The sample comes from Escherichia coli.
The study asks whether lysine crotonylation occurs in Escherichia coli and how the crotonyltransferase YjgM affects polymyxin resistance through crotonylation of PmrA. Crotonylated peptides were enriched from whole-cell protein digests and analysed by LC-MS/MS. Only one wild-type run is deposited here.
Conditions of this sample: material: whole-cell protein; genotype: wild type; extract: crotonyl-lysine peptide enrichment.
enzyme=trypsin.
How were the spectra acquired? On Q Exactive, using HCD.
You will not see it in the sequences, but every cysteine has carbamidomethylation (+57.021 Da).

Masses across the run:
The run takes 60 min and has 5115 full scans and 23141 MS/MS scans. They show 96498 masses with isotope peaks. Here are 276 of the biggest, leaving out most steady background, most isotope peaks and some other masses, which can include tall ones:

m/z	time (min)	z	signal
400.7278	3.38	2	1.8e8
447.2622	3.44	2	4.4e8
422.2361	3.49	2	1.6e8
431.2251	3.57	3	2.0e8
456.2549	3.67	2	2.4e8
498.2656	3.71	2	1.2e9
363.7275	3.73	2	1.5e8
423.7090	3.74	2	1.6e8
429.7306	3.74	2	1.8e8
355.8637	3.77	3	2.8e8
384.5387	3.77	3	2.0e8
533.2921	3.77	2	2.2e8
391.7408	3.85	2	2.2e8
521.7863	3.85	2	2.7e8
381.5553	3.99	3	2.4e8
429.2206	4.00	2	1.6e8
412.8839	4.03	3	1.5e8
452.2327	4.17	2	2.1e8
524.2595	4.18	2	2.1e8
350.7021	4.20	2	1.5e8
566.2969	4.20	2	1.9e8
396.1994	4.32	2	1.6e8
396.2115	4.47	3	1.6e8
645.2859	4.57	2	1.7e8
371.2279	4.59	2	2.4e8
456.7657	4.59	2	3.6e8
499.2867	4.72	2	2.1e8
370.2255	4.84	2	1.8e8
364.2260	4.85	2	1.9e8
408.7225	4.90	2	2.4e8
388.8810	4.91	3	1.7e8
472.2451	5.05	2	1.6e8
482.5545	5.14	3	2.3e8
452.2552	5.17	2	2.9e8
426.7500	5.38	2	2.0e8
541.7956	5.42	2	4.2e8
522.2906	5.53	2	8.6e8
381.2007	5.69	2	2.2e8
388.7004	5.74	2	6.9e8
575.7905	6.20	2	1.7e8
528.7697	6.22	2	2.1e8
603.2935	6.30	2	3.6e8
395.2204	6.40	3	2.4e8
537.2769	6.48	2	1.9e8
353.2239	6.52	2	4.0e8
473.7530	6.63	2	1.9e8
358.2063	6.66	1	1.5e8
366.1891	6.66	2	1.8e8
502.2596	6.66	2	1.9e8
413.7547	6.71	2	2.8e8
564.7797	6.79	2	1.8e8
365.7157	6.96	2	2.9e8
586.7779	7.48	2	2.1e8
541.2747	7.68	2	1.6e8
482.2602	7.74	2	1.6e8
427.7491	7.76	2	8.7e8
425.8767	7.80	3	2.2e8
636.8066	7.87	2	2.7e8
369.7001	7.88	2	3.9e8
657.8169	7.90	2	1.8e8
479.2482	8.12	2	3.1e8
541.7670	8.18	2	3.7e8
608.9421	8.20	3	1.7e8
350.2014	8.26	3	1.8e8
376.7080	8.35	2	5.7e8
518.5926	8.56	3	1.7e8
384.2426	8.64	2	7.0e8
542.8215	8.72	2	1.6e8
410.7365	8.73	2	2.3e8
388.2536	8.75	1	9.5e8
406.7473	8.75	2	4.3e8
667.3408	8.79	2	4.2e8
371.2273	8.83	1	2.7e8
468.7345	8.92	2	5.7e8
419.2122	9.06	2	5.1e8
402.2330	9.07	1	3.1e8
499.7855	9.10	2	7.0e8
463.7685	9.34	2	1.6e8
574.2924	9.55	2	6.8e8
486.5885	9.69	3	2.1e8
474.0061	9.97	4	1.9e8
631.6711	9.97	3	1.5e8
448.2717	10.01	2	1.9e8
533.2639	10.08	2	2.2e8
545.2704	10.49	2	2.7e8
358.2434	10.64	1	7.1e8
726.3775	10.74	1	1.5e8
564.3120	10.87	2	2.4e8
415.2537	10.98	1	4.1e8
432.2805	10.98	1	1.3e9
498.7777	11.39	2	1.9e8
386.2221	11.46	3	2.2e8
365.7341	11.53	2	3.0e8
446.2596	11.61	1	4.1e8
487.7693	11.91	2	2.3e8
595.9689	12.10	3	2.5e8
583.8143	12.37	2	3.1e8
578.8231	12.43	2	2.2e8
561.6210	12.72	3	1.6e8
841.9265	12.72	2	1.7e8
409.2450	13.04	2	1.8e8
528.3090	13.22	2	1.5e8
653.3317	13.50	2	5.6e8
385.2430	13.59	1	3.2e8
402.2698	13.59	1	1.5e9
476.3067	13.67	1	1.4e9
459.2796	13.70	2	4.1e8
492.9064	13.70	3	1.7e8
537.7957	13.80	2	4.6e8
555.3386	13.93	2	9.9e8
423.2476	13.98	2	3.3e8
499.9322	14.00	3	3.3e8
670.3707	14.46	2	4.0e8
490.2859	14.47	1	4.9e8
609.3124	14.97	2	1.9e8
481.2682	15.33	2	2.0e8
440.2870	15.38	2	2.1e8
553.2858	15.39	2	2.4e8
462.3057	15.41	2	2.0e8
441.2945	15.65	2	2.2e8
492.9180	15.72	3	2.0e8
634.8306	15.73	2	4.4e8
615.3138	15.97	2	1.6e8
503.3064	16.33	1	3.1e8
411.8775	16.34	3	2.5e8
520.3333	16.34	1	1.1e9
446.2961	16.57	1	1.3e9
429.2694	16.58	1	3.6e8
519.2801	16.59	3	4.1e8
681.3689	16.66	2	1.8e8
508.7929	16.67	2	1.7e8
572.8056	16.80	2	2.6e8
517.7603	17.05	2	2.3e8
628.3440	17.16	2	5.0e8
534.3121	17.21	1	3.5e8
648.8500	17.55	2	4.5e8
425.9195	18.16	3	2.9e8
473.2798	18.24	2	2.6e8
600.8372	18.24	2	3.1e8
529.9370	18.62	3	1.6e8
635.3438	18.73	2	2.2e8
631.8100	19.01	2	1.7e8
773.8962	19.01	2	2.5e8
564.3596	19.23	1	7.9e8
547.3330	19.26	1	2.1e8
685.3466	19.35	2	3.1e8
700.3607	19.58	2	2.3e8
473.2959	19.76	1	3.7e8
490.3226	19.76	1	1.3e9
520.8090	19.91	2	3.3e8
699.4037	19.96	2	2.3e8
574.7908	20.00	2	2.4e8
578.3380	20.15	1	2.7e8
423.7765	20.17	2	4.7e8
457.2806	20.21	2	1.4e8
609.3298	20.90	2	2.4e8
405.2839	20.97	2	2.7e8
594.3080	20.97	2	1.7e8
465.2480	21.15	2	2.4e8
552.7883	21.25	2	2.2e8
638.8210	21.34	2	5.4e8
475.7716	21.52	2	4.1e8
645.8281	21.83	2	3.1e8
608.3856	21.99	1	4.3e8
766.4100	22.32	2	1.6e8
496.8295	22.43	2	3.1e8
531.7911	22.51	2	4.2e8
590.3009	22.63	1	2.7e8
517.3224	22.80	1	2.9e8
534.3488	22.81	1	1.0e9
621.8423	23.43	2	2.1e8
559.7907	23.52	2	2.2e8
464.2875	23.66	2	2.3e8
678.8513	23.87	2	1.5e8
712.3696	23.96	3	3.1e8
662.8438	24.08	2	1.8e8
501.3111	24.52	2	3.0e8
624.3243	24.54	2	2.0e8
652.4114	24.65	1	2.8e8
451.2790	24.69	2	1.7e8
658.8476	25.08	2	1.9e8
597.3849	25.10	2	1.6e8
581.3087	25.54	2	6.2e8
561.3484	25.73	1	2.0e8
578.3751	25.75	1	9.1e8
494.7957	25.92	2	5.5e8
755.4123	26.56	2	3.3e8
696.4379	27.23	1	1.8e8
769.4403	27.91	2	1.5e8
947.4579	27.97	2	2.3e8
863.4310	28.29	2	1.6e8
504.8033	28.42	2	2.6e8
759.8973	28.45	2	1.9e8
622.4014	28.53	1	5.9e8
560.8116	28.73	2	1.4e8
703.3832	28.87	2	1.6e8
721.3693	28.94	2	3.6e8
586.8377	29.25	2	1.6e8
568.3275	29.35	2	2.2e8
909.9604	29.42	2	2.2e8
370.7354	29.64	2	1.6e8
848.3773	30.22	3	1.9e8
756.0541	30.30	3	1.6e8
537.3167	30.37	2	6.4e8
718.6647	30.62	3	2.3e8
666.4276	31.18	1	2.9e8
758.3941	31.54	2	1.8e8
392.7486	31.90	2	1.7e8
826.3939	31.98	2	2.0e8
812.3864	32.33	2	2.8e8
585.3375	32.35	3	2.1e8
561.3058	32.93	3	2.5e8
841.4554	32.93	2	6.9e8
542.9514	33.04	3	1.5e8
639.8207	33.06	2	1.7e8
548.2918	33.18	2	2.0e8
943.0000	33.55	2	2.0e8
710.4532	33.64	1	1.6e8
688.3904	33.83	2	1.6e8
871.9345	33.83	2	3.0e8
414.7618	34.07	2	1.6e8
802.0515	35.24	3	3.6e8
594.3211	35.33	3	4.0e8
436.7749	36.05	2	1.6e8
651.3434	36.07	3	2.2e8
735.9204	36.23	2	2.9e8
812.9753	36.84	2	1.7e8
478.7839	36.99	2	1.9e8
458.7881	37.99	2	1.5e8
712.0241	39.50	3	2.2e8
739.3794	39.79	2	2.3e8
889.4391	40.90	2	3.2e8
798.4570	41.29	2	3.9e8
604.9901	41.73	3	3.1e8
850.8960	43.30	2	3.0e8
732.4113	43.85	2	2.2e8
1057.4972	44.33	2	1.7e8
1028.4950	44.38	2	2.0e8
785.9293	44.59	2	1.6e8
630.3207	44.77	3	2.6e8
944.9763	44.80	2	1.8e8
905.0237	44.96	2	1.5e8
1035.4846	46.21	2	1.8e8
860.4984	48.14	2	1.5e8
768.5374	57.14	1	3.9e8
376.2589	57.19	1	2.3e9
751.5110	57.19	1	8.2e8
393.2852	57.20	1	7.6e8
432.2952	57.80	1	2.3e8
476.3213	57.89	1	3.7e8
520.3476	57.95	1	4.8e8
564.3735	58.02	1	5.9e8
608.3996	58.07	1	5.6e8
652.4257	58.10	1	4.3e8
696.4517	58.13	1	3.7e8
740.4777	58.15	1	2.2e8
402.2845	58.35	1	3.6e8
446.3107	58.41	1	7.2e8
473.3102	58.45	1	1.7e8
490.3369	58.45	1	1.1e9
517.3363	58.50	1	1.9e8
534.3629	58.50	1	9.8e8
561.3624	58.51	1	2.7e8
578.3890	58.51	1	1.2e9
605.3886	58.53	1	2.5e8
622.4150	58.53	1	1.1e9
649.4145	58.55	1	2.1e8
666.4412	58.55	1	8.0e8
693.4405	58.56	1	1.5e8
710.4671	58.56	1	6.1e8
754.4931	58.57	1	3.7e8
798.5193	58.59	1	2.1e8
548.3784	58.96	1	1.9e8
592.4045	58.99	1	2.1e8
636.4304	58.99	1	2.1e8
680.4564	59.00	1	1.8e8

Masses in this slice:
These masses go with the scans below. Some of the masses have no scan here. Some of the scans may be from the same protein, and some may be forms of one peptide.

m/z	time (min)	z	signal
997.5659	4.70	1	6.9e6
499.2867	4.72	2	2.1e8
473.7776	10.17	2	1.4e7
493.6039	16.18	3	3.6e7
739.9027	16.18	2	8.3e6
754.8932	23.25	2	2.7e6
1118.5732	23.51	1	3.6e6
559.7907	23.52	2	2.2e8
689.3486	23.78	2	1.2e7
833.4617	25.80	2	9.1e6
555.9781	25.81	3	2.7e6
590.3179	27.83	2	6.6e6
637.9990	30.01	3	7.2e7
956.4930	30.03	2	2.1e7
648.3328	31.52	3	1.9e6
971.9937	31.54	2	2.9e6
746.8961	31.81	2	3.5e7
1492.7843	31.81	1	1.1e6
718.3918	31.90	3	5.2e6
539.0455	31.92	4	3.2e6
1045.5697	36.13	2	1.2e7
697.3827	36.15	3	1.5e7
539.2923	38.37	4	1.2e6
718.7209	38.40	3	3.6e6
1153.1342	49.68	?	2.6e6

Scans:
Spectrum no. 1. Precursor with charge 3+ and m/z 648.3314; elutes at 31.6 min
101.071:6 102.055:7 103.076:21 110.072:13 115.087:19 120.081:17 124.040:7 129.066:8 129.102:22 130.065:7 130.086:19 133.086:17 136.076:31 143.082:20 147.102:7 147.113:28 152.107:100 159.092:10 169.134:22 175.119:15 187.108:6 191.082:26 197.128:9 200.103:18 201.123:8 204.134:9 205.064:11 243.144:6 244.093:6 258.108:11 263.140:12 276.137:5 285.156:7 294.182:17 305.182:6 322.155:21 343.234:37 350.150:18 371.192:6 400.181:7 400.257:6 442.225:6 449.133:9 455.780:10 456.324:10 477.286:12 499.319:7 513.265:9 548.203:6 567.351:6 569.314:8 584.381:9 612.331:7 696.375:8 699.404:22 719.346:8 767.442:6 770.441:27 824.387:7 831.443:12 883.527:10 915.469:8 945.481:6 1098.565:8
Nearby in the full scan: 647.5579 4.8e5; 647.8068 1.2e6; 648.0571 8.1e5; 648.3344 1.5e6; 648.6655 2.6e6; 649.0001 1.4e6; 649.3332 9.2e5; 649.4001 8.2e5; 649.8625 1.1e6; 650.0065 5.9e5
Best hit: AAGAELVGM[+15.9949]EDLADQIK[+68.0262]K
Reliability: confident, 99%
Annotated peaks:
ion	m/z
y2	343.23
y1	147.11
y6	770.44
y5	699.40
y1-H2O	129.10
b2	143.08
y1-NH3	130.09
a2	115.09
b3	200.10
int. GAE	258.11
y7	883.53
b6	513.27
y4	584.38
int. GM[+15.9949]ED	449.13
b7	612.33
imm. E	102.06
b5	400.18
imm. Q	101.07
y4-NH3	567.35
int. GAEL	371.19

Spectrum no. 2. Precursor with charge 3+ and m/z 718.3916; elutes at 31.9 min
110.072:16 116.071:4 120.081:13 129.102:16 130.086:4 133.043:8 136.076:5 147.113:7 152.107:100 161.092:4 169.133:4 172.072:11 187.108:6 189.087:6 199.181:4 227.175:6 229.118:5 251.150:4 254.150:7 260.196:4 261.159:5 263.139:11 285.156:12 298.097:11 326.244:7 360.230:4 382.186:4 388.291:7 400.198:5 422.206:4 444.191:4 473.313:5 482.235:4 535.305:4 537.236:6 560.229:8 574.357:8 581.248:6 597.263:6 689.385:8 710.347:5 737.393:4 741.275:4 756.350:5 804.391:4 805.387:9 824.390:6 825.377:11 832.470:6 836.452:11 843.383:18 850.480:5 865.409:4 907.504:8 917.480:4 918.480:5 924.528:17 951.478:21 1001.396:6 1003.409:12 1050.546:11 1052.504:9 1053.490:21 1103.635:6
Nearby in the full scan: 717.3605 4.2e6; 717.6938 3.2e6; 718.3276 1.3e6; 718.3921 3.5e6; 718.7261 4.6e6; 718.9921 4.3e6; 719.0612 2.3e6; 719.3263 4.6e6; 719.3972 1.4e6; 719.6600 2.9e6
Best hit: NGIIHTTIGK[+68.0262]VDFDADKLK
Reliability: confident, 99%
Annotated peaks:
ion	m/z
y8	951.48
imm. H	110.07
y1-H2O	129.10
imm. F	120.08
b3	285.16
y9	1050.55
y7	836.45
b2	172.07
y5	574.36
y6	689.39
b9	907.50
y1	147.11
y3	388.29
b8-H2O	832.47
b8	850.48
y1-NH3	130.09
b5	535.31
y2	260.20
b7	737.39

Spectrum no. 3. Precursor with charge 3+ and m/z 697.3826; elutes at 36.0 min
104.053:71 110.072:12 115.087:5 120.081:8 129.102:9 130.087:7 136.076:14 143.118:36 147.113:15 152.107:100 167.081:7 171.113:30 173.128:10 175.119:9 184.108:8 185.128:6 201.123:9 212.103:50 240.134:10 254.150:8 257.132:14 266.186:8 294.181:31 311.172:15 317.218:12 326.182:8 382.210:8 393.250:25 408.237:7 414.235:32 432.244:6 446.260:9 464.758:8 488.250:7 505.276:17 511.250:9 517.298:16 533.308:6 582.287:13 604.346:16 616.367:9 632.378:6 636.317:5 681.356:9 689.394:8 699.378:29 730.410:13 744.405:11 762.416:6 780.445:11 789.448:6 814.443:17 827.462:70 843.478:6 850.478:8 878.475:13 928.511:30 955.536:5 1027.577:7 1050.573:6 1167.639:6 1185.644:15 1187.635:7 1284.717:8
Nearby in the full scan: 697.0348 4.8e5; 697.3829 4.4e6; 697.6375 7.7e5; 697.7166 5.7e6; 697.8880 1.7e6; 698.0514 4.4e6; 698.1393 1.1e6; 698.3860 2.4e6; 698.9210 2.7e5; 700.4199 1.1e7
Best hit: GLMPNPK[+68.0262]VGTVTPNVAEAVK
Reliability: confident, 99%
Annotated peaks:
ion	m/z
imm. M	104.05
y8	827.46
int. PN	212.10
a2	143.12
y8²⁺	414.24
int. PK[+68.0262]	294.18
b2	171.11
y9	928.51
int. PK[+68.0262]V	393.25
int. PNPK[+68.0262]	505.28
y5	517.30
int. PNPK[+68.0262]V	604.35
y12	1185.64
int. PNV	311.17
y1	147.11
y7	730.41
int. PNVAEA	582.29
y3	317.22
y15-H2O²⁺	780.45
int. TV-CO	173.13
y4	446.26
y1-H2O	129.10
int. TV	201.12
int. PNVAE	511.25
y6	616.37
int. PK[+68.0262]-CO	266.19
int. PNVA	382.21
y13	1284.72
int. PN-CO	184.11
y9²⁺	464.76
y1-NH3	130.09
y10	1027.58
y15²⁺	789.45
y12-H2O	1167.64

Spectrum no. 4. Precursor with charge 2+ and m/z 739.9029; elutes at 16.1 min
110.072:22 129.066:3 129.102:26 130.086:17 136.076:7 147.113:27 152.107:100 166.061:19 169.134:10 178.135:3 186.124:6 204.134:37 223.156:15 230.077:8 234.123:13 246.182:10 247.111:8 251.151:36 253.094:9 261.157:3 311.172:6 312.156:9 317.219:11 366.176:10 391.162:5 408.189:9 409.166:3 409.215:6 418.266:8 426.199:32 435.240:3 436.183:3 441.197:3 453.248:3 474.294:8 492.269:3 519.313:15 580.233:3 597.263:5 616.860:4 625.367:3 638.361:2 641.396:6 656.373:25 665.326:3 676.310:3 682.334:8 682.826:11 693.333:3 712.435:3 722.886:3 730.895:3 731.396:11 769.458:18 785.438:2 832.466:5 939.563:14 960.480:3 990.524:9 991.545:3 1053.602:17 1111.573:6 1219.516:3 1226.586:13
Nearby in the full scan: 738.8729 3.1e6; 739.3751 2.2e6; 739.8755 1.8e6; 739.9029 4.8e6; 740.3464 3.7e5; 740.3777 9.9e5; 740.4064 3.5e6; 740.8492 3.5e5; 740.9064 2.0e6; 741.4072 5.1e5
Best hit: NDK[+68.0262]NGIIHTTIGK
Reliability: confident, 99%
Annotated peaks:
ion	m/z
y2	204.13
int. IH	251.15
b3	426.20
y1	147.11
y1-H2O	129.10
y6	656.37
imm. H	110.07
y7	769.46
y10	1053.60
y1-NH3	130.09
y5	519.31
int. IH-CO	223.16
y9	939.56
precursor-NH3²⁺	731.40
y3	317.22
int. DK[+68.0262]	312.16
b3-H2O	408.19
y4	418.27
b2	230.08
int. K[+68.0262]N	311.17
y2-H2O	186.12
b5	597.26
y11-NH3²⁺	616.86
y11²⁺	625.37
b5-NH3	580.23
int. IHTT	453.25
precursor-H2O²⁺	730.90
y6-H2O	638.36

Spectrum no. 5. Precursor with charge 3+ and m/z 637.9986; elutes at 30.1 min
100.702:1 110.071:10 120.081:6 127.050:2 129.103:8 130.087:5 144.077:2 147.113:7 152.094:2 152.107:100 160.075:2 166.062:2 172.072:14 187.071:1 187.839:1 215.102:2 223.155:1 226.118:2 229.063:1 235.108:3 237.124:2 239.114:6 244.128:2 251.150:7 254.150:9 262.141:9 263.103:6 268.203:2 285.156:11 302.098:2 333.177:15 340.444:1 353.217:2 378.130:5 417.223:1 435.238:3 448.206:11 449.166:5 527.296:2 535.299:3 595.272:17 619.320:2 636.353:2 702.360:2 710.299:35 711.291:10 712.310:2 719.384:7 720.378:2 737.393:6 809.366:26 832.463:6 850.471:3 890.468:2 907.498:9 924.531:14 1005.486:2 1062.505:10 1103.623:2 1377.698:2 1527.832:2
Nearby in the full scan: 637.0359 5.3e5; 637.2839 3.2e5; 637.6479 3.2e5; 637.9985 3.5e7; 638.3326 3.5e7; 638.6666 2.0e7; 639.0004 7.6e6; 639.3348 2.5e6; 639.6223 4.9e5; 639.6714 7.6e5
Relative to scan 2, this peptide measures about 241.18 Da lighter. Shared peaks include scan 2's b2, b3, b5, b7, b8, b9 and y1. Shifted by that mass: scan 2's y5 to 333.18 (y3 here), y6 to 448.21 (y4 here), y7 to 595.27 (y5 here), y8 to 710.30 (y6 here), y9 to 809.37 (y7 here).
Best hit: NGIIHTTIGK[+68.0262]VDFDADK
Reliability: confident, 99%
Annotated peaks:
ion	m/z
y6	710.30
y7	809.37
y5	595.27
y3	333.18
b2	172.07
y4	448.21
b3	285.16
y9	1062.51
imm. H	110.07
int. GK[+68.0262]	254.15
y2	262.14
b9	907.50
y1-H2O	129.10
b7-H2O	719.38
int. IH	251.15
y1	147.11
b7	737.39
b8-H2O	832.46
int. HT	239.11
int. DF	263.10
imm. F	120.08
int. DFD	378.13
int. DFDA	449.17
y1-NH3	130.09
int. DF-CO	235.11
b5	535.30
b8	850.47
a2	144.08
y8	1005.49
b6-NH3	619.32
b9-NH3	890.47
int. VD	215.10
b10	1103.62
y12	1377.70
int. DAD	302.10
y2-H2O	244.13
int. GK[+68.0262]V	353.22
b6	636.35
int. DA	187.07
int. IH-CO	223.16

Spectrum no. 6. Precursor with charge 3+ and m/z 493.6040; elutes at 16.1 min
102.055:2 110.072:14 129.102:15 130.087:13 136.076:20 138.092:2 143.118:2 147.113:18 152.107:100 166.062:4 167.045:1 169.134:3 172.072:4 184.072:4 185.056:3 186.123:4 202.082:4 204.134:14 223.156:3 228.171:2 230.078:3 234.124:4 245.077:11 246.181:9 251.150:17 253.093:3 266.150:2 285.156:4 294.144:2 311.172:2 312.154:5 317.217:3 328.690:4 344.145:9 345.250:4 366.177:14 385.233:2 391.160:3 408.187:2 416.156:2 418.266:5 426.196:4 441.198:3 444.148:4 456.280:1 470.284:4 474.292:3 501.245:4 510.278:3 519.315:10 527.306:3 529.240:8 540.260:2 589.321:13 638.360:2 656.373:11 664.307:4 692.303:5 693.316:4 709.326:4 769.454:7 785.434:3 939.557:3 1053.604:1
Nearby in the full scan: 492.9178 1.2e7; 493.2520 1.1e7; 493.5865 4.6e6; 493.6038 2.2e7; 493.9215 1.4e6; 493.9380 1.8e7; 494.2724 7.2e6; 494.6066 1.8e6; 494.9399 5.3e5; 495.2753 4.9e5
The same neutral mass as scan 4, at another charge and at about the same time. Shared peaks include scan 4's y2, y3, y4, y5, y6, y7, y9 and y10.
Best hit: NDK[+68.0262]NGIIHTTIGK
Reliability: confident, 99%
Annotated peaks:
ion	m/z
y1	147.11
y1-H2O	129.10
imm. H	110.07
y2	204.13
y1-NH3	130.09
y6	656.37
y5	519.32
y7	769.45
y4	418.27
y2-H2O	186.12
a2	202.08
y9²⁺	470.28
y6²⁺	328.69
b6-NH3	693.32
int. NGI	285.16
b3	426.20
y3	317.22
y9	939.56
b2	230.08
y10²⁺	527.31
y6-H2O	638.36
y7²⁺	385.23
b3-H2O	408.19
y10	1053.60

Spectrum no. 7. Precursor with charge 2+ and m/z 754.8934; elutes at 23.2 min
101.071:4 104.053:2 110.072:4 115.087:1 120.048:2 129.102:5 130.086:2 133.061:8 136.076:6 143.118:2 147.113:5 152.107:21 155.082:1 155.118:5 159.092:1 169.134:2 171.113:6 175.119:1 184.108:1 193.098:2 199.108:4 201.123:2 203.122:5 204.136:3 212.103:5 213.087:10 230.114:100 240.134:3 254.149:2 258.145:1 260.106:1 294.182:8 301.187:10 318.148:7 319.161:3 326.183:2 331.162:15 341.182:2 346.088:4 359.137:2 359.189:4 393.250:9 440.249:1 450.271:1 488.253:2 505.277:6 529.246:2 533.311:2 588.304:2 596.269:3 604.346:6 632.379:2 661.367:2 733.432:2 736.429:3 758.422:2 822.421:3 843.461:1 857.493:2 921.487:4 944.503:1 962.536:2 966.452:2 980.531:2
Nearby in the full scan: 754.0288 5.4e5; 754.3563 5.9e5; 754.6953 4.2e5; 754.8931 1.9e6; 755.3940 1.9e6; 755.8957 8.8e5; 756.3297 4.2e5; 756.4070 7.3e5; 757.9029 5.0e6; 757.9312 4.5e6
Best hit: GLM[+15.9949]PNPK[+68.0262]VGTVTPN
Reliability: fairly confident, 90%
Annotated peaks:
ion	m/z
y2	230.11
y3	331.16
y2-NH3	213.09
int. PK[+68.0262]V	393.25
int. PK[+68.0262]	294.18
y1	133.06
b3	318.15
int. PNPK[+68.0262]V	604.35
b2	171.11
int. PNPK[+68.0262]	505.28
y2-H2O	212.10
b8	921.49
int. TP	199.11
int. VGT-H2O	240.13
b7	822.42
b8-CH4SO	857.49
imm. M	104.05
int. M[+15.9949]PN	359.14
b7-CH4SO	758.42
int. TV	201.12
b5	529.25
y6	588.30
b3-CH4SO	254.15
int. PNPK[+68.0262]VG	661.37
y9-H2O	962.54
a2	143.12
int. PK[+68.0262]VG	450.27
int. VGT	258.15

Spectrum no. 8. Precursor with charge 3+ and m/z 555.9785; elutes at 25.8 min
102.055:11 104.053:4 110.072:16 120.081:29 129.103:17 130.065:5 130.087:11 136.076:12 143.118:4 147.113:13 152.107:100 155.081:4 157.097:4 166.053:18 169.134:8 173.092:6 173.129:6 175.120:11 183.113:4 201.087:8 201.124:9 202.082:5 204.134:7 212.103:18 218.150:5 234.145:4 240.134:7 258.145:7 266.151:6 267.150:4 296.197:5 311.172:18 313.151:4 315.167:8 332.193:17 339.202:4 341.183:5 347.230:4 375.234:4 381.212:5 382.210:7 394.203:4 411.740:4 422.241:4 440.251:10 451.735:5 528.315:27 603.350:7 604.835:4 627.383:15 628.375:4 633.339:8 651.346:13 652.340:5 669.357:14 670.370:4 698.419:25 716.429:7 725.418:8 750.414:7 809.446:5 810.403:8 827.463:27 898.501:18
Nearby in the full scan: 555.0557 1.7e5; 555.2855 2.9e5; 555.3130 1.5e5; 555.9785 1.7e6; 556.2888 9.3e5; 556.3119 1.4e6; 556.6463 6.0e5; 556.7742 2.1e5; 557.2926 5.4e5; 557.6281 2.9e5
Best hit: VGTVTPNVAEAVK[+68.0262]NAK
Reliability: confident, 99%
Annotated peaks:
ion	m/z
y4	528.32
y7	827.46
y6	698.42
y8	898.50
int. PN	212.10
int. K[+68.0262]N	311.17
a2	129.10
y3	332.19
y5	627.38
b7	669.36
b7-H2O	651.35
y1	147.11
y1-NH3	130.09
imm. E	102.06
b5-H2O	440.25
y2-NH3	201.12
int. AE	201.09
y3-NH3	315.17
int. K[+68.0262]NA	382.21
b3-H2O	240.13
b8-H2O	750.41
b3	258.15
int. AE-CO	173.09
y2	218.15
y7-H2O	809.45
int. VK[+68.0262]	296.20
y11²⁺	604.84
b4-H2O	339.20
b2	157.10
int. TPN	313.15

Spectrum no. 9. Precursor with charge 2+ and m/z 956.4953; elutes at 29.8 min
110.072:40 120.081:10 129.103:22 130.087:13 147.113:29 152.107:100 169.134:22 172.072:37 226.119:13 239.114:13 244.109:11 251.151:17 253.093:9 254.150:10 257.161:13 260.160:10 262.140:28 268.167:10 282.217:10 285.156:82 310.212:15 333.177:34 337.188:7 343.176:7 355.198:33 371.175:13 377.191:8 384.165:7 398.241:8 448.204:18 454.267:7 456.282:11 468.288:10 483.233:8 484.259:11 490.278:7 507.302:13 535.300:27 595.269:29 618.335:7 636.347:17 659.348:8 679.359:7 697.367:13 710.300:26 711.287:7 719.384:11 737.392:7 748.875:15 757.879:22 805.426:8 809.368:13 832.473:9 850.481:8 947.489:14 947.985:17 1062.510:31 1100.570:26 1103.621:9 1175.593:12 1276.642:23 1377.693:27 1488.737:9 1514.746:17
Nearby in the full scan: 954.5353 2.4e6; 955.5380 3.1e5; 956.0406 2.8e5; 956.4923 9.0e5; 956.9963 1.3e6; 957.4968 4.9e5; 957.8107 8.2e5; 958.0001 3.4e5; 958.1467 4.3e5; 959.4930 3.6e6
Same neutral mass as scan 5, in a different charge state and at about the same time. Recurring here: that scan's y2, y3, y4, y5, y6, y7, y9 and y12.
Best hit: NGIIHTTIGK[+68.0262]VDFDADK
Reliability: confident, 99%
Annotated peaks:
ion	m/z
b3	285.16
imm. H	110.07
b2	172.07
y3	333.18
y9	1062.51
y5	595.27
y1	147.11
y2	262.14
y12	1377.69
b5	535.30
y6	710.30
y11	1276.64
y13²⁺	757.88
y1-H2O	129.10
y4	448.20
y13	1514.75
precursor-NH3²⁺	947.99
int. IH	251.15
b6	636.35
y13-H2O²⁺	748.88
precursor-H2O²⁺	947.49
a3	257.16
y1-NH3	130.09
int. HT	239.11
a5	507.30
y7	809.37
y10	1175.59
b7-H2O	719.38
imm. F	120.08
int. GK[+68.0262]	254.15
b8-H2O	832.47
b10	1103.62
b4	398.24
b8	850.48
b7	737.39
b6-H2O	618.34

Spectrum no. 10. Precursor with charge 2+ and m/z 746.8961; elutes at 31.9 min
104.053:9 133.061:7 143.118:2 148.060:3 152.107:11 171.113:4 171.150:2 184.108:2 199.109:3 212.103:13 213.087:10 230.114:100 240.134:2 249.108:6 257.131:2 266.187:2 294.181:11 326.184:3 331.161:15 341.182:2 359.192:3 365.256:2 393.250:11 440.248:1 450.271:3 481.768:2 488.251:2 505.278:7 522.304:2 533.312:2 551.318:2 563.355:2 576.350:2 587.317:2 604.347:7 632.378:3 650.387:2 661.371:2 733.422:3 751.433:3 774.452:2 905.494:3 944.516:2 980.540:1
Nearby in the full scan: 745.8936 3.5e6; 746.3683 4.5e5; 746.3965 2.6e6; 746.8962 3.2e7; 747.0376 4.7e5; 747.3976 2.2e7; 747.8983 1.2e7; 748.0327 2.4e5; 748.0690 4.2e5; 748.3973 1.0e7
Against scan 7, the neutral mass is about 15.99 Da lighter. The peaks in common include that scan's b2, y1, y2 and y3. Shifted by that mass: scan 7's b8 to 905.49.
Best hit: GLMPNPK[+68.0262]VGTVTPN
Reliability: fairly confident, 90%
Annotated peaks:
ion	m/z
y2	230.11
y3	331.16
y2-H2O	212.10
int. PK[+68.0262]V	393.25
int. PK[+68.0262]	294.18
y2-NH3	213.09
imm. M	104.05
y1	133.06
int. PNPK[+68.0262]	505.28
int. PNPK[+68.0262]V	604.35
b2	171.11
int. GTVT	359.19
int. TP	199.11
b8	905.49
int. PK[+68.0262]VG	450.27
int. PNPK[+68.0262]VG	661.37
y11-H2O²⁺	587.32
a2	143.12
int. PK[+68.0262]-CO	266.19
int. PK[+68.0262]VGTV	650.39
int. PK[+68.0262]VGT	551.32
y9	980.54

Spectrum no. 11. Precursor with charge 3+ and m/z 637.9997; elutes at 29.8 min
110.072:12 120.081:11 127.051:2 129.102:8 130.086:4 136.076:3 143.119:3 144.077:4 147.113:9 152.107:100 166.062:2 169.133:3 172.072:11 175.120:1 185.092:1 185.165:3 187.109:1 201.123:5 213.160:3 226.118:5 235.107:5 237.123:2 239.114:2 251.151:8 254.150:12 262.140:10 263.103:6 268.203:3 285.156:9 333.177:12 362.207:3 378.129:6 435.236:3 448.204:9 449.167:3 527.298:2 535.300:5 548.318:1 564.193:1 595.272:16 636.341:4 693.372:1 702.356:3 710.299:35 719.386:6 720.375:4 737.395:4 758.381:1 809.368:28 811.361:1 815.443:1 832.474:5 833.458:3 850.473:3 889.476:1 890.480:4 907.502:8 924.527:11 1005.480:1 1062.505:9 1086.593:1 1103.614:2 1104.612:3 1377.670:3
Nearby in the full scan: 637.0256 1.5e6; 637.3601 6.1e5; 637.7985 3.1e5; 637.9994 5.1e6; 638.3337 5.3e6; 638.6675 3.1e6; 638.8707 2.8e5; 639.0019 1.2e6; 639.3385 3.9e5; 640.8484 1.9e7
The same neutral mass as scan 9, in a different charge state and at about the same time. The peaks in common include that scan's y1, y2, y3, y4, y5, y6, y7 and y9.
Best hit: NGIIHTTIGK[+68.0262]VDFDADK
Reliability: confident, 99%
Annotated peaks:
ion	m/z
y6	710.30
y7	809.37
y5	595.27
y3	333.18
int. GK[+68.0262]	254.15
imm. H	110.07
imm. F	120.08
b2	172.07
y2	262.14
y9	1062.51
y4	448.20
b3	285.16
y1	147.11
b9	907.50
y1-H2O	129.10
int. IH	251.15
int. DFD	378.13
b7-H2O	719.39
int. DF	263.10
b8-H2O	832.47
int. DF-CO	235.11
b5	535.30
y1-NH3	130.09
a2	144.08
b7	737.40
b7-NH3	720.38
b9-NH3	890.48
b6	636.34
b8	850.47
b8-NH3	833.46
b10 iso1	1104.61
int. DFDA	449.17
b10	1103.61
int. HT	239.11
y8	1005.48
b10-NH3	1086.59

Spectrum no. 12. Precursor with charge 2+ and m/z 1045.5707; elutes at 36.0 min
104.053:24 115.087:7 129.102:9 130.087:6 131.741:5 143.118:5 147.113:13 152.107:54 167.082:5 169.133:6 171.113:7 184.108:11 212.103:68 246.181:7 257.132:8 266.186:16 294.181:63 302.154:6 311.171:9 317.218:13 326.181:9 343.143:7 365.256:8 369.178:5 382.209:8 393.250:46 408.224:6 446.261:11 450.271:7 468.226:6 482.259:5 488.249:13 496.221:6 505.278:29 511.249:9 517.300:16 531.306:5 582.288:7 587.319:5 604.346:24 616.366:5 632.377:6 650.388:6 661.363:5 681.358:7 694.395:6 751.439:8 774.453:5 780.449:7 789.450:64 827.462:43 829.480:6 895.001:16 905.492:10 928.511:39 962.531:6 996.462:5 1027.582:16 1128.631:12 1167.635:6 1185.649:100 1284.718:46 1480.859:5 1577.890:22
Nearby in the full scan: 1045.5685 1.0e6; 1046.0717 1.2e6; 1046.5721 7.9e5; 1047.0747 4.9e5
The same neutral mass as scan 3, at another charge and at about the same time. Shared peaks include that scan's y5, y6, y8, y9, y10, y12, y13 and y15²⁺.
Best hit: GLMPNPK[+68.0262]VGTVTPNVAEAVK
Reliability: confident, 99%
Annotated peaks:
ion	m/z
y12	1185.65
int. PN	212.10
y15²⁺	789.45
int. PK[+68.0262]	294.18
int. PK[+68.0262]V	393.25
y13	1284.72
y8	827.46
y9	928.51
int. PNPK[+68.0262]	505.28
imm. M	104.05
int. PNPK[+68.0262]V	604.35
y15	1577.89
int. PK[+68.0262]-CO	266.19
y17²⁺	895.00
y5	517.30
y10	1027.58
y3	317.22
y1	147.11
y11	1128.63
int. PN-CO	184.11
y4	446.26
b8	905.49
int. PNV	311.17
y1-H2O	129.10
int. PNVAE	511.25
int. PNVA	382.21
y15-H2O²⁺	780.45
int. MPN	343.14
b2	171.11
y2	246.18
int. PK[+68.0262]VG	450.27
int. PNVAEA	582.29
int. PK[+68.0262]VGTV	650.39
int. NPK[+68.0262]	408.22
y1-NH3	130.09
y12-H2O	1167.64
b3	302.15
b5-NH3	496.22
int. PNPK[+68.0262]VG	661.36
a2	143.12
y6	616.37

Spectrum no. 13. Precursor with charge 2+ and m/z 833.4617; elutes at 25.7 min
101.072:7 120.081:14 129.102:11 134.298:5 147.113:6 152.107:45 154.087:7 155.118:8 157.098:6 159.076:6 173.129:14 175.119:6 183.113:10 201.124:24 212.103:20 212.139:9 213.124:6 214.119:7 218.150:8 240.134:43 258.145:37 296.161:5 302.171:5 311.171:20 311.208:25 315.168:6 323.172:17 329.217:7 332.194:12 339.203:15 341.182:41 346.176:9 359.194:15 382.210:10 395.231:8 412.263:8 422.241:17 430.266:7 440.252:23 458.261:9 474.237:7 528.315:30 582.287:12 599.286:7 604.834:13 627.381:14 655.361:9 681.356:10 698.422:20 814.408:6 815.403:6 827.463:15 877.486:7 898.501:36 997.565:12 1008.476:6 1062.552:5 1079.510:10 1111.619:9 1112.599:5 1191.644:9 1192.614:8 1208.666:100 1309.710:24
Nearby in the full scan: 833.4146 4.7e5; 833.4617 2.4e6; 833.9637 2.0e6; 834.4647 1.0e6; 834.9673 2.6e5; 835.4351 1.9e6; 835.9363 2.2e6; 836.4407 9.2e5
Same neutral mass as scan 8, in a different charge state and at about the same time. The peaks in common include scan 8's y2, y3, y4, y5, y6, y7, y8 and y11²⁺.
Best hit: VGTVTPNVAEAVK[+68.0262]NAK
Reliability: confident, 99%
Annotated peaks:
ion	m/z
y11	1208.67
b3-H2O	240.13
b3	258.15
y8	898.50
y4	528.32
y12	1309.71
y2-NH3	201.12
b5-H2O	440.25
int. K[+68.0262]N	311.17
int. PN	212.10
y6	698.42
y7	827.46
int. GTVT	359.19
b4-H2O	339.20
y5	627.38
y11²⁺	604.83
int. PNVAEA	582.29
y3	332.19
y9	997.57
a2	129.10
int. K[+68.0262]NA	382.21
y10	1111.62
y12²⁺	655.36
y11-NH3	1191.64
b5	458.26
y2	218.15
a5	430.27
int. NV	214.12
y3-NH3	315.17
y1	147.11
b2	157.10
int. GT	159.08
int. TVT	302.17

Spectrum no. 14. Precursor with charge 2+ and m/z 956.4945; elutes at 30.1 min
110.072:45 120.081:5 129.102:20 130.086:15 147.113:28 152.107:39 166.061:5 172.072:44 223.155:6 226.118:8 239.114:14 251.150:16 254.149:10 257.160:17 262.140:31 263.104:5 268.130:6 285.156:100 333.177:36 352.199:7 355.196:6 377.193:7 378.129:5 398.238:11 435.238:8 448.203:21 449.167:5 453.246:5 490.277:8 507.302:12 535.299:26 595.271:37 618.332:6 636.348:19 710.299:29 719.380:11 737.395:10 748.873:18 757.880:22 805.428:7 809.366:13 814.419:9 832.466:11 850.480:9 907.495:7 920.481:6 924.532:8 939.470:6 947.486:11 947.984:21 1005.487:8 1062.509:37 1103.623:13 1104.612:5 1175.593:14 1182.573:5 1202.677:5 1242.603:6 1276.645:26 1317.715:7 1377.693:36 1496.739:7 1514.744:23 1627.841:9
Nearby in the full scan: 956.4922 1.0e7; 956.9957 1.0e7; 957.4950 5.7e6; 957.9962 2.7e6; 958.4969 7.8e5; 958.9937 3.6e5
Same neutral mass as scan 5, in a different charge state and at about the same time. The peaks in common include scan 5's y3, y4, y5, y6, y7, y8, y9 and y12.
Best hit: NGIIHTTIGK[+68.0262]VDFDADK
Reliability: confident, 99%
Annotated peaks:
ion	m/z
b3	285.16
imm. H	110.07
b2	172.07
y5	595.27
y9	1062.51
y3	333.18
y12	1377.69
y2	262.14
y6	710.30
y1	147.11
b5	535.30
y11	1276.65
y13	1514.74
y13²⁺	757.88
precursor-NH3²⁺	947.98
y4	448.20
y1-H2O	129.10
b6	636.35
y13-H2O²⁺	748.87
a3	257.16
int. IH	251.15
y1-NH3	130.09
int. HT	239.11
y10	1175.59
b10	1103.62
y7	809.37
a5	507.30
b8-H2O	832.47
b7-H2O	719.38
b4	398.24
precursor-H2O²⁺	947.49
int. GK[+68.0262]	254.15
b7	737.40
b8	850.48
y14	1627.84
y14²⁺	814.42
y8	1005.49
int. IHT	352.20
y13-H2O	1496.74
b9	907.50
b12	1317.72
int. IH-CO	223.16
b6-H2O	618.33
b3-NH3	268.13
int. DFDA	449.17
int. DF	263.10
int. IHTT	453.25
imm. F	120.08
int. DFD	378.13

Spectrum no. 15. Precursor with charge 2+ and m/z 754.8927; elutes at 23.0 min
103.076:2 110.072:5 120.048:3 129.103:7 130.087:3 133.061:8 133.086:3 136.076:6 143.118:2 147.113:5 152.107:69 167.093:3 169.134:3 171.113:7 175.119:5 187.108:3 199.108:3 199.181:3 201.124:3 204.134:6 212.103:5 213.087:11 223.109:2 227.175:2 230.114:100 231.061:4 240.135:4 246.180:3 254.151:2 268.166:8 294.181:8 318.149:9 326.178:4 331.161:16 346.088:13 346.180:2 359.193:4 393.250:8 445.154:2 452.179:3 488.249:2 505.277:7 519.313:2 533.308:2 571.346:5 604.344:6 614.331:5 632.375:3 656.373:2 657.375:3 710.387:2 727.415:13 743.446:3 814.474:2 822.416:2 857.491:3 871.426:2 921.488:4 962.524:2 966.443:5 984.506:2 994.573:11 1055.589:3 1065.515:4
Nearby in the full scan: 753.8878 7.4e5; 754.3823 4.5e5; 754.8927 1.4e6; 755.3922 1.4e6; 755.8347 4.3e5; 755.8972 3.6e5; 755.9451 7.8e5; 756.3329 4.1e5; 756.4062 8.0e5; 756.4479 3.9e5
The same precursor as scan 7 and at about the same time. The peaks in common include that scan's b2, b3, b7, b8, y1, y2 and y3.
Best hit: GLM[+15.9949]PNPK[+68.0262]VGTVTPN
Reliability: fairly confident, 90%
Annotated peaks:
ion	m/z
y2	230.11
y3	331.16
y2-NH3	213.09
b3	318.15
int. PK[+68.0262]V	393.25
y1	133.06
int. PNPK[+68.0262]	505.28
b2	171.11
int. PNPK[+68.0262]V	604.34
y2-H2O	212.10
b8	921.49
int. GTVT	359.19
b8-CH4SO	857.49
a2	143.12
b3-CH4SO	254.15
y9-H2O	962.52
b7	822.42

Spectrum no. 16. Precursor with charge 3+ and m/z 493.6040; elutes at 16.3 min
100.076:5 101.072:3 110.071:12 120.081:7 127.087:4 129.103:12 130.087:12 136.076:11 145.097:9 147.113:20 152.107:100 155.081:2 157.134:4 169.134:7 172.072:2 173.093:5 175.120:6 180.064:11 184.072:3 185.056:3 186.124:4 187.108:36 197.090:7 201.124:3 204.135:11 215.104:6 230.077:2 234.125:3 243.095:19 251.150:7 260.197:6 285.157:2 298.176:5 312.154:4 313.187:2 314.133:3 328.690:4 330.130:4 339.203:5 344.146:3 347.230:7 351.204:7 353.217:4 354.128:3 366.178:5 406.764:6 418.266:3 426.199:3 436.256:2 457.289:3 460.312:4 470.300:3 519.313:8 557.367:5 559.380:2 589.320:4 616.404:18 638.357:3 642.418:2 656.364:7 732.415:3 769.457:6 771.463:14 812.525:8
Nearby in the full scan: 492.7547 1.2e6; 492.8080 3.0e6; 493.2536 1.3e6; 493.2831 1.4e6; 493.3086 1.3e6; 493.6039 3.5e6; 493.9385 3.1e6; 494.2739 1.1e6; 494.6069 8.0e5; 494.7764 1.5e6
The same precursor as scan 6 and at about the same time. Shared peaks include that scan's b2, b3, y1, y2, y4, y5, y6²⁺ and y7.
Best hit: NDK[+68.0262]NGIIHTTIGK
Reliability: confident, 99%
Annotated peaks:
ion	m/z
y2-NH3	187.11
y1	147.11
y1-H2O	129.10
imm. H	110.07
y1-NH3	130.09
y2	204.14
y5	519.31
y7	769.46
y6²⁺	328.69
y2-H2O	186.12
y4	418.27
y4-NH3²⁺	201.12
b3	426.20
y6-H2O	638.36
int. NGI	285.16
b2	230.08

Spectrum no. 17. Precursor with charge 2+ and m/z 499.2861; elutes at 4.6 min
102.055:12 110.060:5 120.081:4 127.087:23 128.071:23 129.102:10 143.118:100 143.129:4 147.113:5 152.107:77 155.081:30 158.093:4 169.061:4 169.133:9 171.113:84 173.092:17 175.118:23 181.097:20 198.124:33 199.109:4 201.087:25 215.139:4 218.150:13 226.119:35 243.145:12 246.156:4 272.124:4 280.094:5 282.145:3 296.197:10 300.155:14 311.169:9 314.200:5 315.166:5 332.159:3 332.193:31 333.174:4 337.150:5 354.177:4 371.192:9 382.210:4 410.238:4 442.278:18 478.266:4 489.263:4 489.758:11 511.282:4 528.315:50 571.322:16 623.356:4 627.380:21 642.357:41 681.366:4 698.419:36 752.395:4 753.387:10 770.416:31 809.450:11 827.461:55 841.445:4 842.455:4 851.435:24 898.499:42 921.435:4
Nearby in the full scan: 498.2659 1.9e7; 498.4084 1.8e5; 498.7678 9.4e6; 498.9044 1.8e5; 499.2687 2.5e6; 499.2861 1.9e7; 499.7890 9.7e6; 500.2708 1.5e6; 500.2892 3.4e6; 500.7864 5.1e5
Compared with scan 13, this peptide measures about 668.35 Da lighter. Shared peaks include scan 13's y1, y2, y3, y4, y5, y6, y7 and y8.
Best hit: VAEAVK[+68.0262]NAK
Reliability: fairly confident, 90%
Annotated peaks:
ion	m/z
a2	143.12
b2	171.11
y7	827.46
y4	528.32
y8	898.50
y6	698.42
y3	332.19
int. AE	201.09
y5	627.38
int. AE-CO	173.09
b3	300.16
y2	218.15
imm. E	102.06
y7-H2O	809.45
y1-H2O	129.10
int. VK[+68.0262]	296.20
int. K[+68.0262]N	311.17
b4	371.19
y1	147.11
y3-NH3	315.17
y4-NH3	511.28
int. AEA	272.12
int. K[+68.0262]NA	382.21
int. VK[+68.0262]N	410.24
b3-H2O	282.15

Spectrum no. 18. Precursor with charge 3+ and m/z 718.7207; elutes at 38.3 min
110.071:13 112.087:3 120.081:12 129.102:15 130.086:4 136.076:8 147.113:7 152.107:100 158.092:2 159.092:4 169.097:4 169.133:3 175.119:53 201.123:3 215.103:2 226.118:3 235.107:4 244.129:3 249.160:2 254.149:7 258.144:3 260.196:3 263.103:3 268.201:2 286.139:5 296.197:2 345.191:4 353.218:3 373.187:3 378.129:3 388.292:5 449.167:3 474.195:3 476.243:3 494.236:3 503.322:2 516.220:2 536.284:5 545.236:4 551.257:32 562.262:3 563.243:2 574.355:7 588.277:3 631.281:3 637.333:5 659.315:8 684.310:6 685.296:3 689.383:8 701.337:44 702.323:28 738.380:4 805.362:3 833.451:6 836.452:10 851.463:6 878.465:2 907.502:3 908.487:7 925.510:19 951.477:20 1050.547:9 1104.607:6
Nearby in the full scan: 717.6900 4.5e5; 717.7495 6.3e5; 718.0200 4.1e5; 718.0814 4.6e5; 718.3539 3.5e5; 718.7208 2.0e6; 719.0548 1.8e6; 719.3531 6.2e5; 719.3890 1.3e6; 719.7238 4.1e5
Against scan 2, the neutral mass is about 0.99 Da heavier. Recurring here: that scan's y1, y2, y3, y5, y6, y7, y8 and y9. Moved by the same mass: that scan's b3 to 286.14, b5 to 536.28, b7 to 738.38, b8 to 851.46, b9 to 908.49.
Best hit: N[+0.9840]GIIHTTIGK[+68.0262]VDFDADKLK
Reliability: fairly confident, 90%
Annotated peaks:
ion	m/z
y8	951.48
y1-H2O	129.10
imm. H	110.07
imm. F	120.08
y7	836.45
y9	1050.55
y6	689.38
b9	908.49
y1	147.11
y5	574.36
b10	1104.61
b8	851.46
b8-H2O	833.45
y3	388.29
b3	286.14
b5	536.28
b6	637.33
b7	738.38
y1-NH3	130.09
y6²⁺	345.19
y2	260.20
a3	258.14
int. DFDA	449.17
int. DFD	378.13
int. GK[+68.0262]V	353.22
y8²⁺	476.24
y15²⁺	878.47
y4	503.32

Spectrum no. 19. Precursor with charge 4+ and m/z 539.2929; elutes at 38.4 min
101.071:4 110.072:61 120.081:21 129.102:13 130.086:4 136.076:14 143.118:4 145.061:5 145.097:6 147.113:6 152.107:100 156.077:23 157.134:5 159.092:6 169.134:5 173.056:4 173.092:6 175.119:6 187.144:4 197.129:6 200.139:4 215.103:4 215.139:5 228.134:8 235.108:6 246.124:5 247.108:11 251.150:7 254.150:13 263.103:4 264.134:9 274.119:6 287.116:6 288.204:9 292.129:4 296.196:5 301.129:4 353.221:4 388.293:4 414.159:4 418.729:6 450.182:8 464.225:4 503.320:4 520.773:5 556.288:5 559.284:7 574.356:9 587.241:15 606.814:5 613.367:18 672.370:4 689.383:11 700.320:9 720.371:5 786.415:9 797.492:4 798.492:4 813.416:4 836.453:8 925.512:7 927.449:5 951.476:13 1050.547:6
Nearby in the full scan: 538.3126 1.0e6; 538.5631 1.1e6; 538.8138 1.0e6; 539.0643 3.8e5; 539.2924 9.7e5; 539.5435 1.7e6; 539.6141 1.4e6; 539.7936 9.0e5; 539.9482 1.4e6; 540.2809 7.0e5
Best hit: N[+0.9840]GIIHTTIGK[+68.0262]VDFDADKLK
Reliability: tentative, 40%
Annotated peaks:
ion	m/z
imm. H	110.07
imm. F	120.08
y8	951.48
y1-H2O	129.10
y6	689.38
y5	574.36
y7	836.45
y9	1050.55
y1	147.11
y7²⁺	418.73
b7-H2O	720.37
a2	145.06
y3	388.29
y1-NH3	130.09
int. GK[+68.0262]V	353.22
b2	173.06
y4	503.32

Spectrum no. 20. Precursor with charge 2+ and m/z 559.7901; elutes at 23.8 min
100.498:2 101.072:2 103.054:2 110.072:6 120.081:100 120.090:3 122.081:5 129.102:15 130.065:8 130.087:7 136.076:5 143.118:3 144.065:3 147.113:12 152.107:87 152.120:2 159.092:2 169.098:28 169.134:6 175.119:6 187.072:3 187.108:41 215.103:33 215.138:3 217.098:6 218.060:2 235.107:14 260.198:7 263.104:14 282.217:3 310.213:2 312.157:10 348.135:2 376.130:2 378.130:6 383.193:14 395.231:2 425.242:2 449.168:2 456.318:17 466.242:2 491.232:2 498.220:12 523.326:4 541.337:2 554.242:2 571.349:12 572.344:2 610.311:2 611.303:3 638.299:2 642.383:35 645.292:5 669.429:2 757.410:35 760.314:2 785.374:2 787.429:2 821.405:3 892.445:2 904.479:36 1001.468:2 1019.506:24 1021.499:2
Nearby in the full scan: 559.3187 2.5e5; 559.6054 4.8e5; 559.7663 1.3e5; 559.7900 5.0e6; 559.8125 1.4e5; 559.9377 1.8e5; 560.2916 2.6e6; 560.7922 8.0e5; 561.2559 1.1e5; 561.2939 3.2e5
Best hit: VDFDADK[+68.0262]LK
Reliability: confident, 99%
Annotated peaks:
ion	m/z
imm. F	120.08
a2	187.11
y7	904.48
y6	757.41
y5	642.38
b2	215.10
y8	1019.51
y3	456.32
y1-H2O	129.10
int. DF	263.10
int. ADK[+68.0262]	383.19
int. DF-CO	235.11
int. DADK[+68.0262]	498.22
y4	571.35
y1	147.11
int. DK[+68.0262]	312.16
y1-NH3	130.09
y2	260.20
int. DFD	378.13
int. DA	187.07
int. K[+68.0262]L-CO	282.22
int. DK[+68.0262]L	425.24
int. K[+68.0262]L	310.21
int. DFDA	449.17

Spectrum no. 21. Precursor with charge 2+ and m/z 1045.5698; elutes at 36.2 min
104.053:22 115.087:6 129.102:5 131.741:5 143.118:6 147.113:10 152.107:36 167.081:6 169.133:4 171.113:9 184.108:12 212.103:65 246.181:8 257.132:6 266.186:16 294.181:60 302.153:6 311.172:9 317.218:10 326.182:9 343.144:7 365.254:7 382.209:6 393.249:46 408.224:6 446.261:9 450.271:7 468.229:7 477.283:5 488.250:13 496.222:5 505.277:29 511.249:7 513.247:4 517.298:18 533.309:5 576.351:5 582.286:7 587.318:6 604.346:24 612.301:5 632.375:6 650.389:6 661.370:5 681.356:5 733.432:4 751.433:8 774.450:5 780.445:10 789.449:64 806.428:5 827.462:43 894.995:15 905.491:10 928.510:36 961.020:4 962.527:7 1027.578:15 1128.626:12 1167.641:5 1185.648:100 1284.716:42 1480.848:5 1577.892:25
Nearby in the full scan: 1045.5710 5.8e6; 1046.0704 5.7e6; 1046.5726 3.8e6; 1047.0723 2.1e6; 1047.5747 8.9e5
Same neutral mass as scan 3, in a different charge state and at about the same time. Shared peaks include that scan's y4, y5, y8, y9, y10, y12, y13 and y15²⁺.
Best hit: GLMPNPK[+68.0262]VGTVTPNVAEAVK
Reliability: confident, 99%
Annotated peaks:
ion	m/z
y12	1185.65
int. PN	212.10
y15²⁺	789.45
int. PK[+68.0262]	294.18
int. PK[+68.0262]V	393.25
y8	827.46
y13	1284.72
y9	928.51
int. PNPK[+68.0262]	505.28
y15	1577.89
int. PNPK[+68.0262]V	604.35
imm. M	104.05
y5	517.30
int. PK[+68.0262]-CO	266.19
y17²⁺	895.00
y10	1027.58
int. PN-CO	184.11
y11	1128.63
y3	317.22
y1	147.11
b8	905.49
y15-H2O²⁺	780.45
y4	446.26
int. PNV	311.17
b2	171.11
y2	246.18
int. PK[+68.0262]VG	450.27
int. PNVAE	511.25
int. PNVAEA	582.29
int. MPN	343.14
int. PK[+68.0262]VGTV	650.39
a2	143.12
int. NPK[+68.0262]	408.22
int. PNVA	382.21
b3	302.15
y12-H2O	1167.64
b5-NH3	496.22
int. PNPK[+68.0262]VG	661.37
b7	806.43
y14	1480.85
y1-H2O	129.10
b5	513.25

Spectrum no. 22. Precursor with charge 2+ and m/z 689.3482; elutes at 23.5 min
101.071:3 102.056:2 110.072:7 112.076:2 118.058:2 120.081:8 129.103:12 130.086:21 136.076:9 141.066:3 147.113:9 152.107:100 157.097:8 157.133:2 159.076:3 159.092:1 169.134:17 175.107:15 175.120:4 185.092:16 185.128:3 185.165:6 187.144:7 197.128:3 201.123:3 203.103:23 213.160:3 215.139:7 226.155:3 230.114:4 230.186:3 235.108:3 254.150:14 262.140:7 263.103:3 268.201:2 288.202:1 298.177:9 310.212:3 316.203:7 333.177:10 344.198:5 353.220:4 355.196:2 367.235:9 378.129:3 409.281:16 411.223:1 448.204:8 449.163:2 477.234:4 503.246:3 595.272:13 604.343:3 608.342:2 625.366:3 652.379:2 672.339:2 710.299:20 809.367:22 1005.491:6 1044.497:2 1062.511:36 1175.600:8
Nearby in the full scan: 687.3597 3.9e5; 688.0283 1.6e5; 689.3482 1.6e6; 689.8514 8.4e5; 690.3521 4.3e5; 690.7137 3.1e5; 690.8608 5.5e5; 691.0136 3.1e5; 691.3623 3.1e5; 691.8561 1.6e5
Relative to scan 5, this peptide measures about 534.29 Da lighter. Recurring here: scan 5's y2, y3, y4, y5, y6, y7, y8 and y9. Shifted by that mass: scan 5's b7 to 203.10 (b2 here).
Best hit: TTIGK[+68.0262]VDFDADK
Reliability: fairly confident, 90%
Annotated peaks:
ion	m/z
y9	1062.51
b2	203.10
y7	809.37
y1-NH3	130.09
y6	710.30
b2-H2O	185.09
a2	175.11
int. GK[+68.0262]	254.15
y5	595.27
y1-H2O	129.10
y3	333.18
b3-H2O	298.18
int. IGK[+68.0262]	367.24
y1	147.11
imm. F	120.08
y10	1175.60
y4	448.20
int. TI-CO	187.14
y2	262.14
int. TI	215.14
y8	1005.49
int. GK[+68.0262]V	353.22
int. DFD	378.13
int. TI-H2O	197.13
y8²⁺	503.25
int. GK[+68.0262]-CO	226.16
int. DF-CO	235.11
int. DF	263.10
int. DFDA	449.16
b4-H2O	355.20
y9-H2O	1044.50
int. K[+68.0262]VD	411.22

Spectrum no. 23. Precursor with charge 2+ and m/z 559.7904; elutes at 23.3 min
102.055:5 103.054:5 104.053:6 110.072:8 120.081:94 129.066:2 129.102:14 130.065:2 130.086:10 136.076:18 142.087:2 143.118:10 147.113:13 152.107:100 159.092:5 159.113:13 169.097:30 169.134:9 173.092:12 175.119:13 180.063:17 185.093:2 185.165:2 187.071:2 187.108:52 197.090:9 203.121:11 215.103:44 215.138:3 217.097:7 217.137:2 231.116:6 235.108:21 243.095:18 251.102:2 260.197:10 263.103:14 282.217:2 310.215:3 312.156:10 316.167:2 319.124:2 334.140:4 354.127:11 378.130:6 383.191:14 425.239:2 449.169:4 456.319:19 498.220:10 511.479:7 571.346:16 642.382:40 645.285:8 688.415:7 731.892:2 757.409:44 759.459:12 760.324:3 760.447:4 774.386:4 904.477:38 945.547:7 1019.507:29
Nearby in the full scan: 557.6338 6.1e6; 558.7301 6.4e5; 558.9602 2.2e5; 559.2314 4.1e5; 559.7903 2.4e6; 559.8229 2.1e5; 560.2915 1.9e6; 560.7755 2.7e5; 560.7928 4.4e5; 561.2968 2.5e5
The same precursor as scan 20. Recurring here: that scan's y1, y2, y3, y4, y5, y6, y7 and y8.
Best hit: VDFDADK[+68.0262]LK
Reliability: confident, 99%
Annotated peaks:
ion	m/z
imm. F	120.08
a2	187.11
y6	757.41
b2	215.10
y5	642.38
y7	904.48
y8	1019.51
int. DF-CO	235.11
y3	456.32
y4	571.35
int. ADK[+68.0262]	383.19
y1-H2O	129.10
int. DF	263.10
y1	147.11
y1-NH3	130.09
y2	260.20
int. DK[+68.0262]	312.16
int. DADK[+68.0262]	498.22
b2-H2O	197.09
int. DFD	378.13
int. DFDA	449.17
int. FDA	334.14
int. K[+68.0262]L	310.22
int. K[+68.0262]L-CO	282.22
int. DA	187.07
int. DK[+68.0262]L	425.24

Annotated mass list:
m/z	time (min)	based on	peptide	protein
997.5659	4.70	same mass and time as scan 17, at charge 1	VAEAVK[+68.0262]NAK	rplA
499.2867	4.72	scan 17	VAEAVK[+68.0262]NAK	rplA
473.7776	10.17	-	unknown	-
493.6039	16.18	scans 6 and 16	NDK[+68.0262]NGIIHTTIGK	rplA
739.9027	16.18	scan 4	NDK[+68.0262]NGIIHTTIGK	rplA
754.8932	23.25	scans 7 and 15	GLM[+15.9949]PNPK[+68.0262]VGTVTPN	rplA
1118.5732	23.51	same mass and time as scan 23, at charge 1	VDFDADK[+68.0262]LK	rplA
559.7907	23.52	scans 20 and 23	VDFDADK[+68.0262]LK	rplA
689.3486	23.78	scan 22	TTIGK[+68.0262]VDFDADK	rplA
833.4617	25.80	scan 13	VGTVTPNVAEAVK[+68.0262]NAK	rplA
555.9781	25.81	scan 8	VGTVTPNVAEAVK[+68.0262]NAK	rplA
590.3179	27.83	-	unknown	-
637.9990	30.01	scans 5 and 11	NGIIHTTIGK[+68.0262]VDFDADK	rplA
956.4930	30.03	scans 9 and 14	NGIIHTTIGK[+68.0262]VDFDADK	rplA
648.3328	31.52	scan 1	AAGAELVGM[+15.9949]EDLADQIK[+68.0262]K	rplA
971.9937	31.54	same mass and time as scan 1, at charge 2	AAGAELVGM[+15.9949]EDLADQIK[+68.0262]K	rplA
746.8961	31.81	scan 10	GLMPNPK[+68.0262]VGTVTPN	rplA
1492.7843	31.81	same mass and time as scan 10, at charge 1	GLMPNPK[+68.0262]VGTVTPN	rplA
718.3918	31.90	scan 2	NGIIHTTIGK[+68.0262]VDFDADKLK	rplA
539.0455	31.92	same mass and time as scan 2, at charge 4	NGIIHTTIGK[+68.0262]VDFDADKLK	rplA
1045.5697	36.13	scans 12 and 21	GLMPNPK[+68.0262]VGTVTPNVAEAVK	rplA
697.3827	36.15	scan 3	GLMPNPK[+68.0262]VGTVTPNVAEAVK	rplA
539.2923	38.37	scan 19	N[+0.9840]GIIHTTIGK[+68.0262]VDFDADKLK (only a guess)	rplA, if the peptide is right
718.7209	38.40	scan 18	N[+0.9840]GIIHTTIGK[+68.0262]VDFDADKLK	rplA
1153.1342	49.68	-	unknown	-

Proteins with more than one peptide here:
- Scans 1, 2, 3, 4, 5, 6, 7, 8, 9, 10, 11, 12, 13, 14, 15, 16, 17, 18, 20, 21, 22 and 23: 10 peptides of Large ribosomal subunit protein uL1 (rplA, P0A7L2). These scans cover residues 89-106, 135-157 and 165-186 of its 234 residues. Scan 19 may belong here too.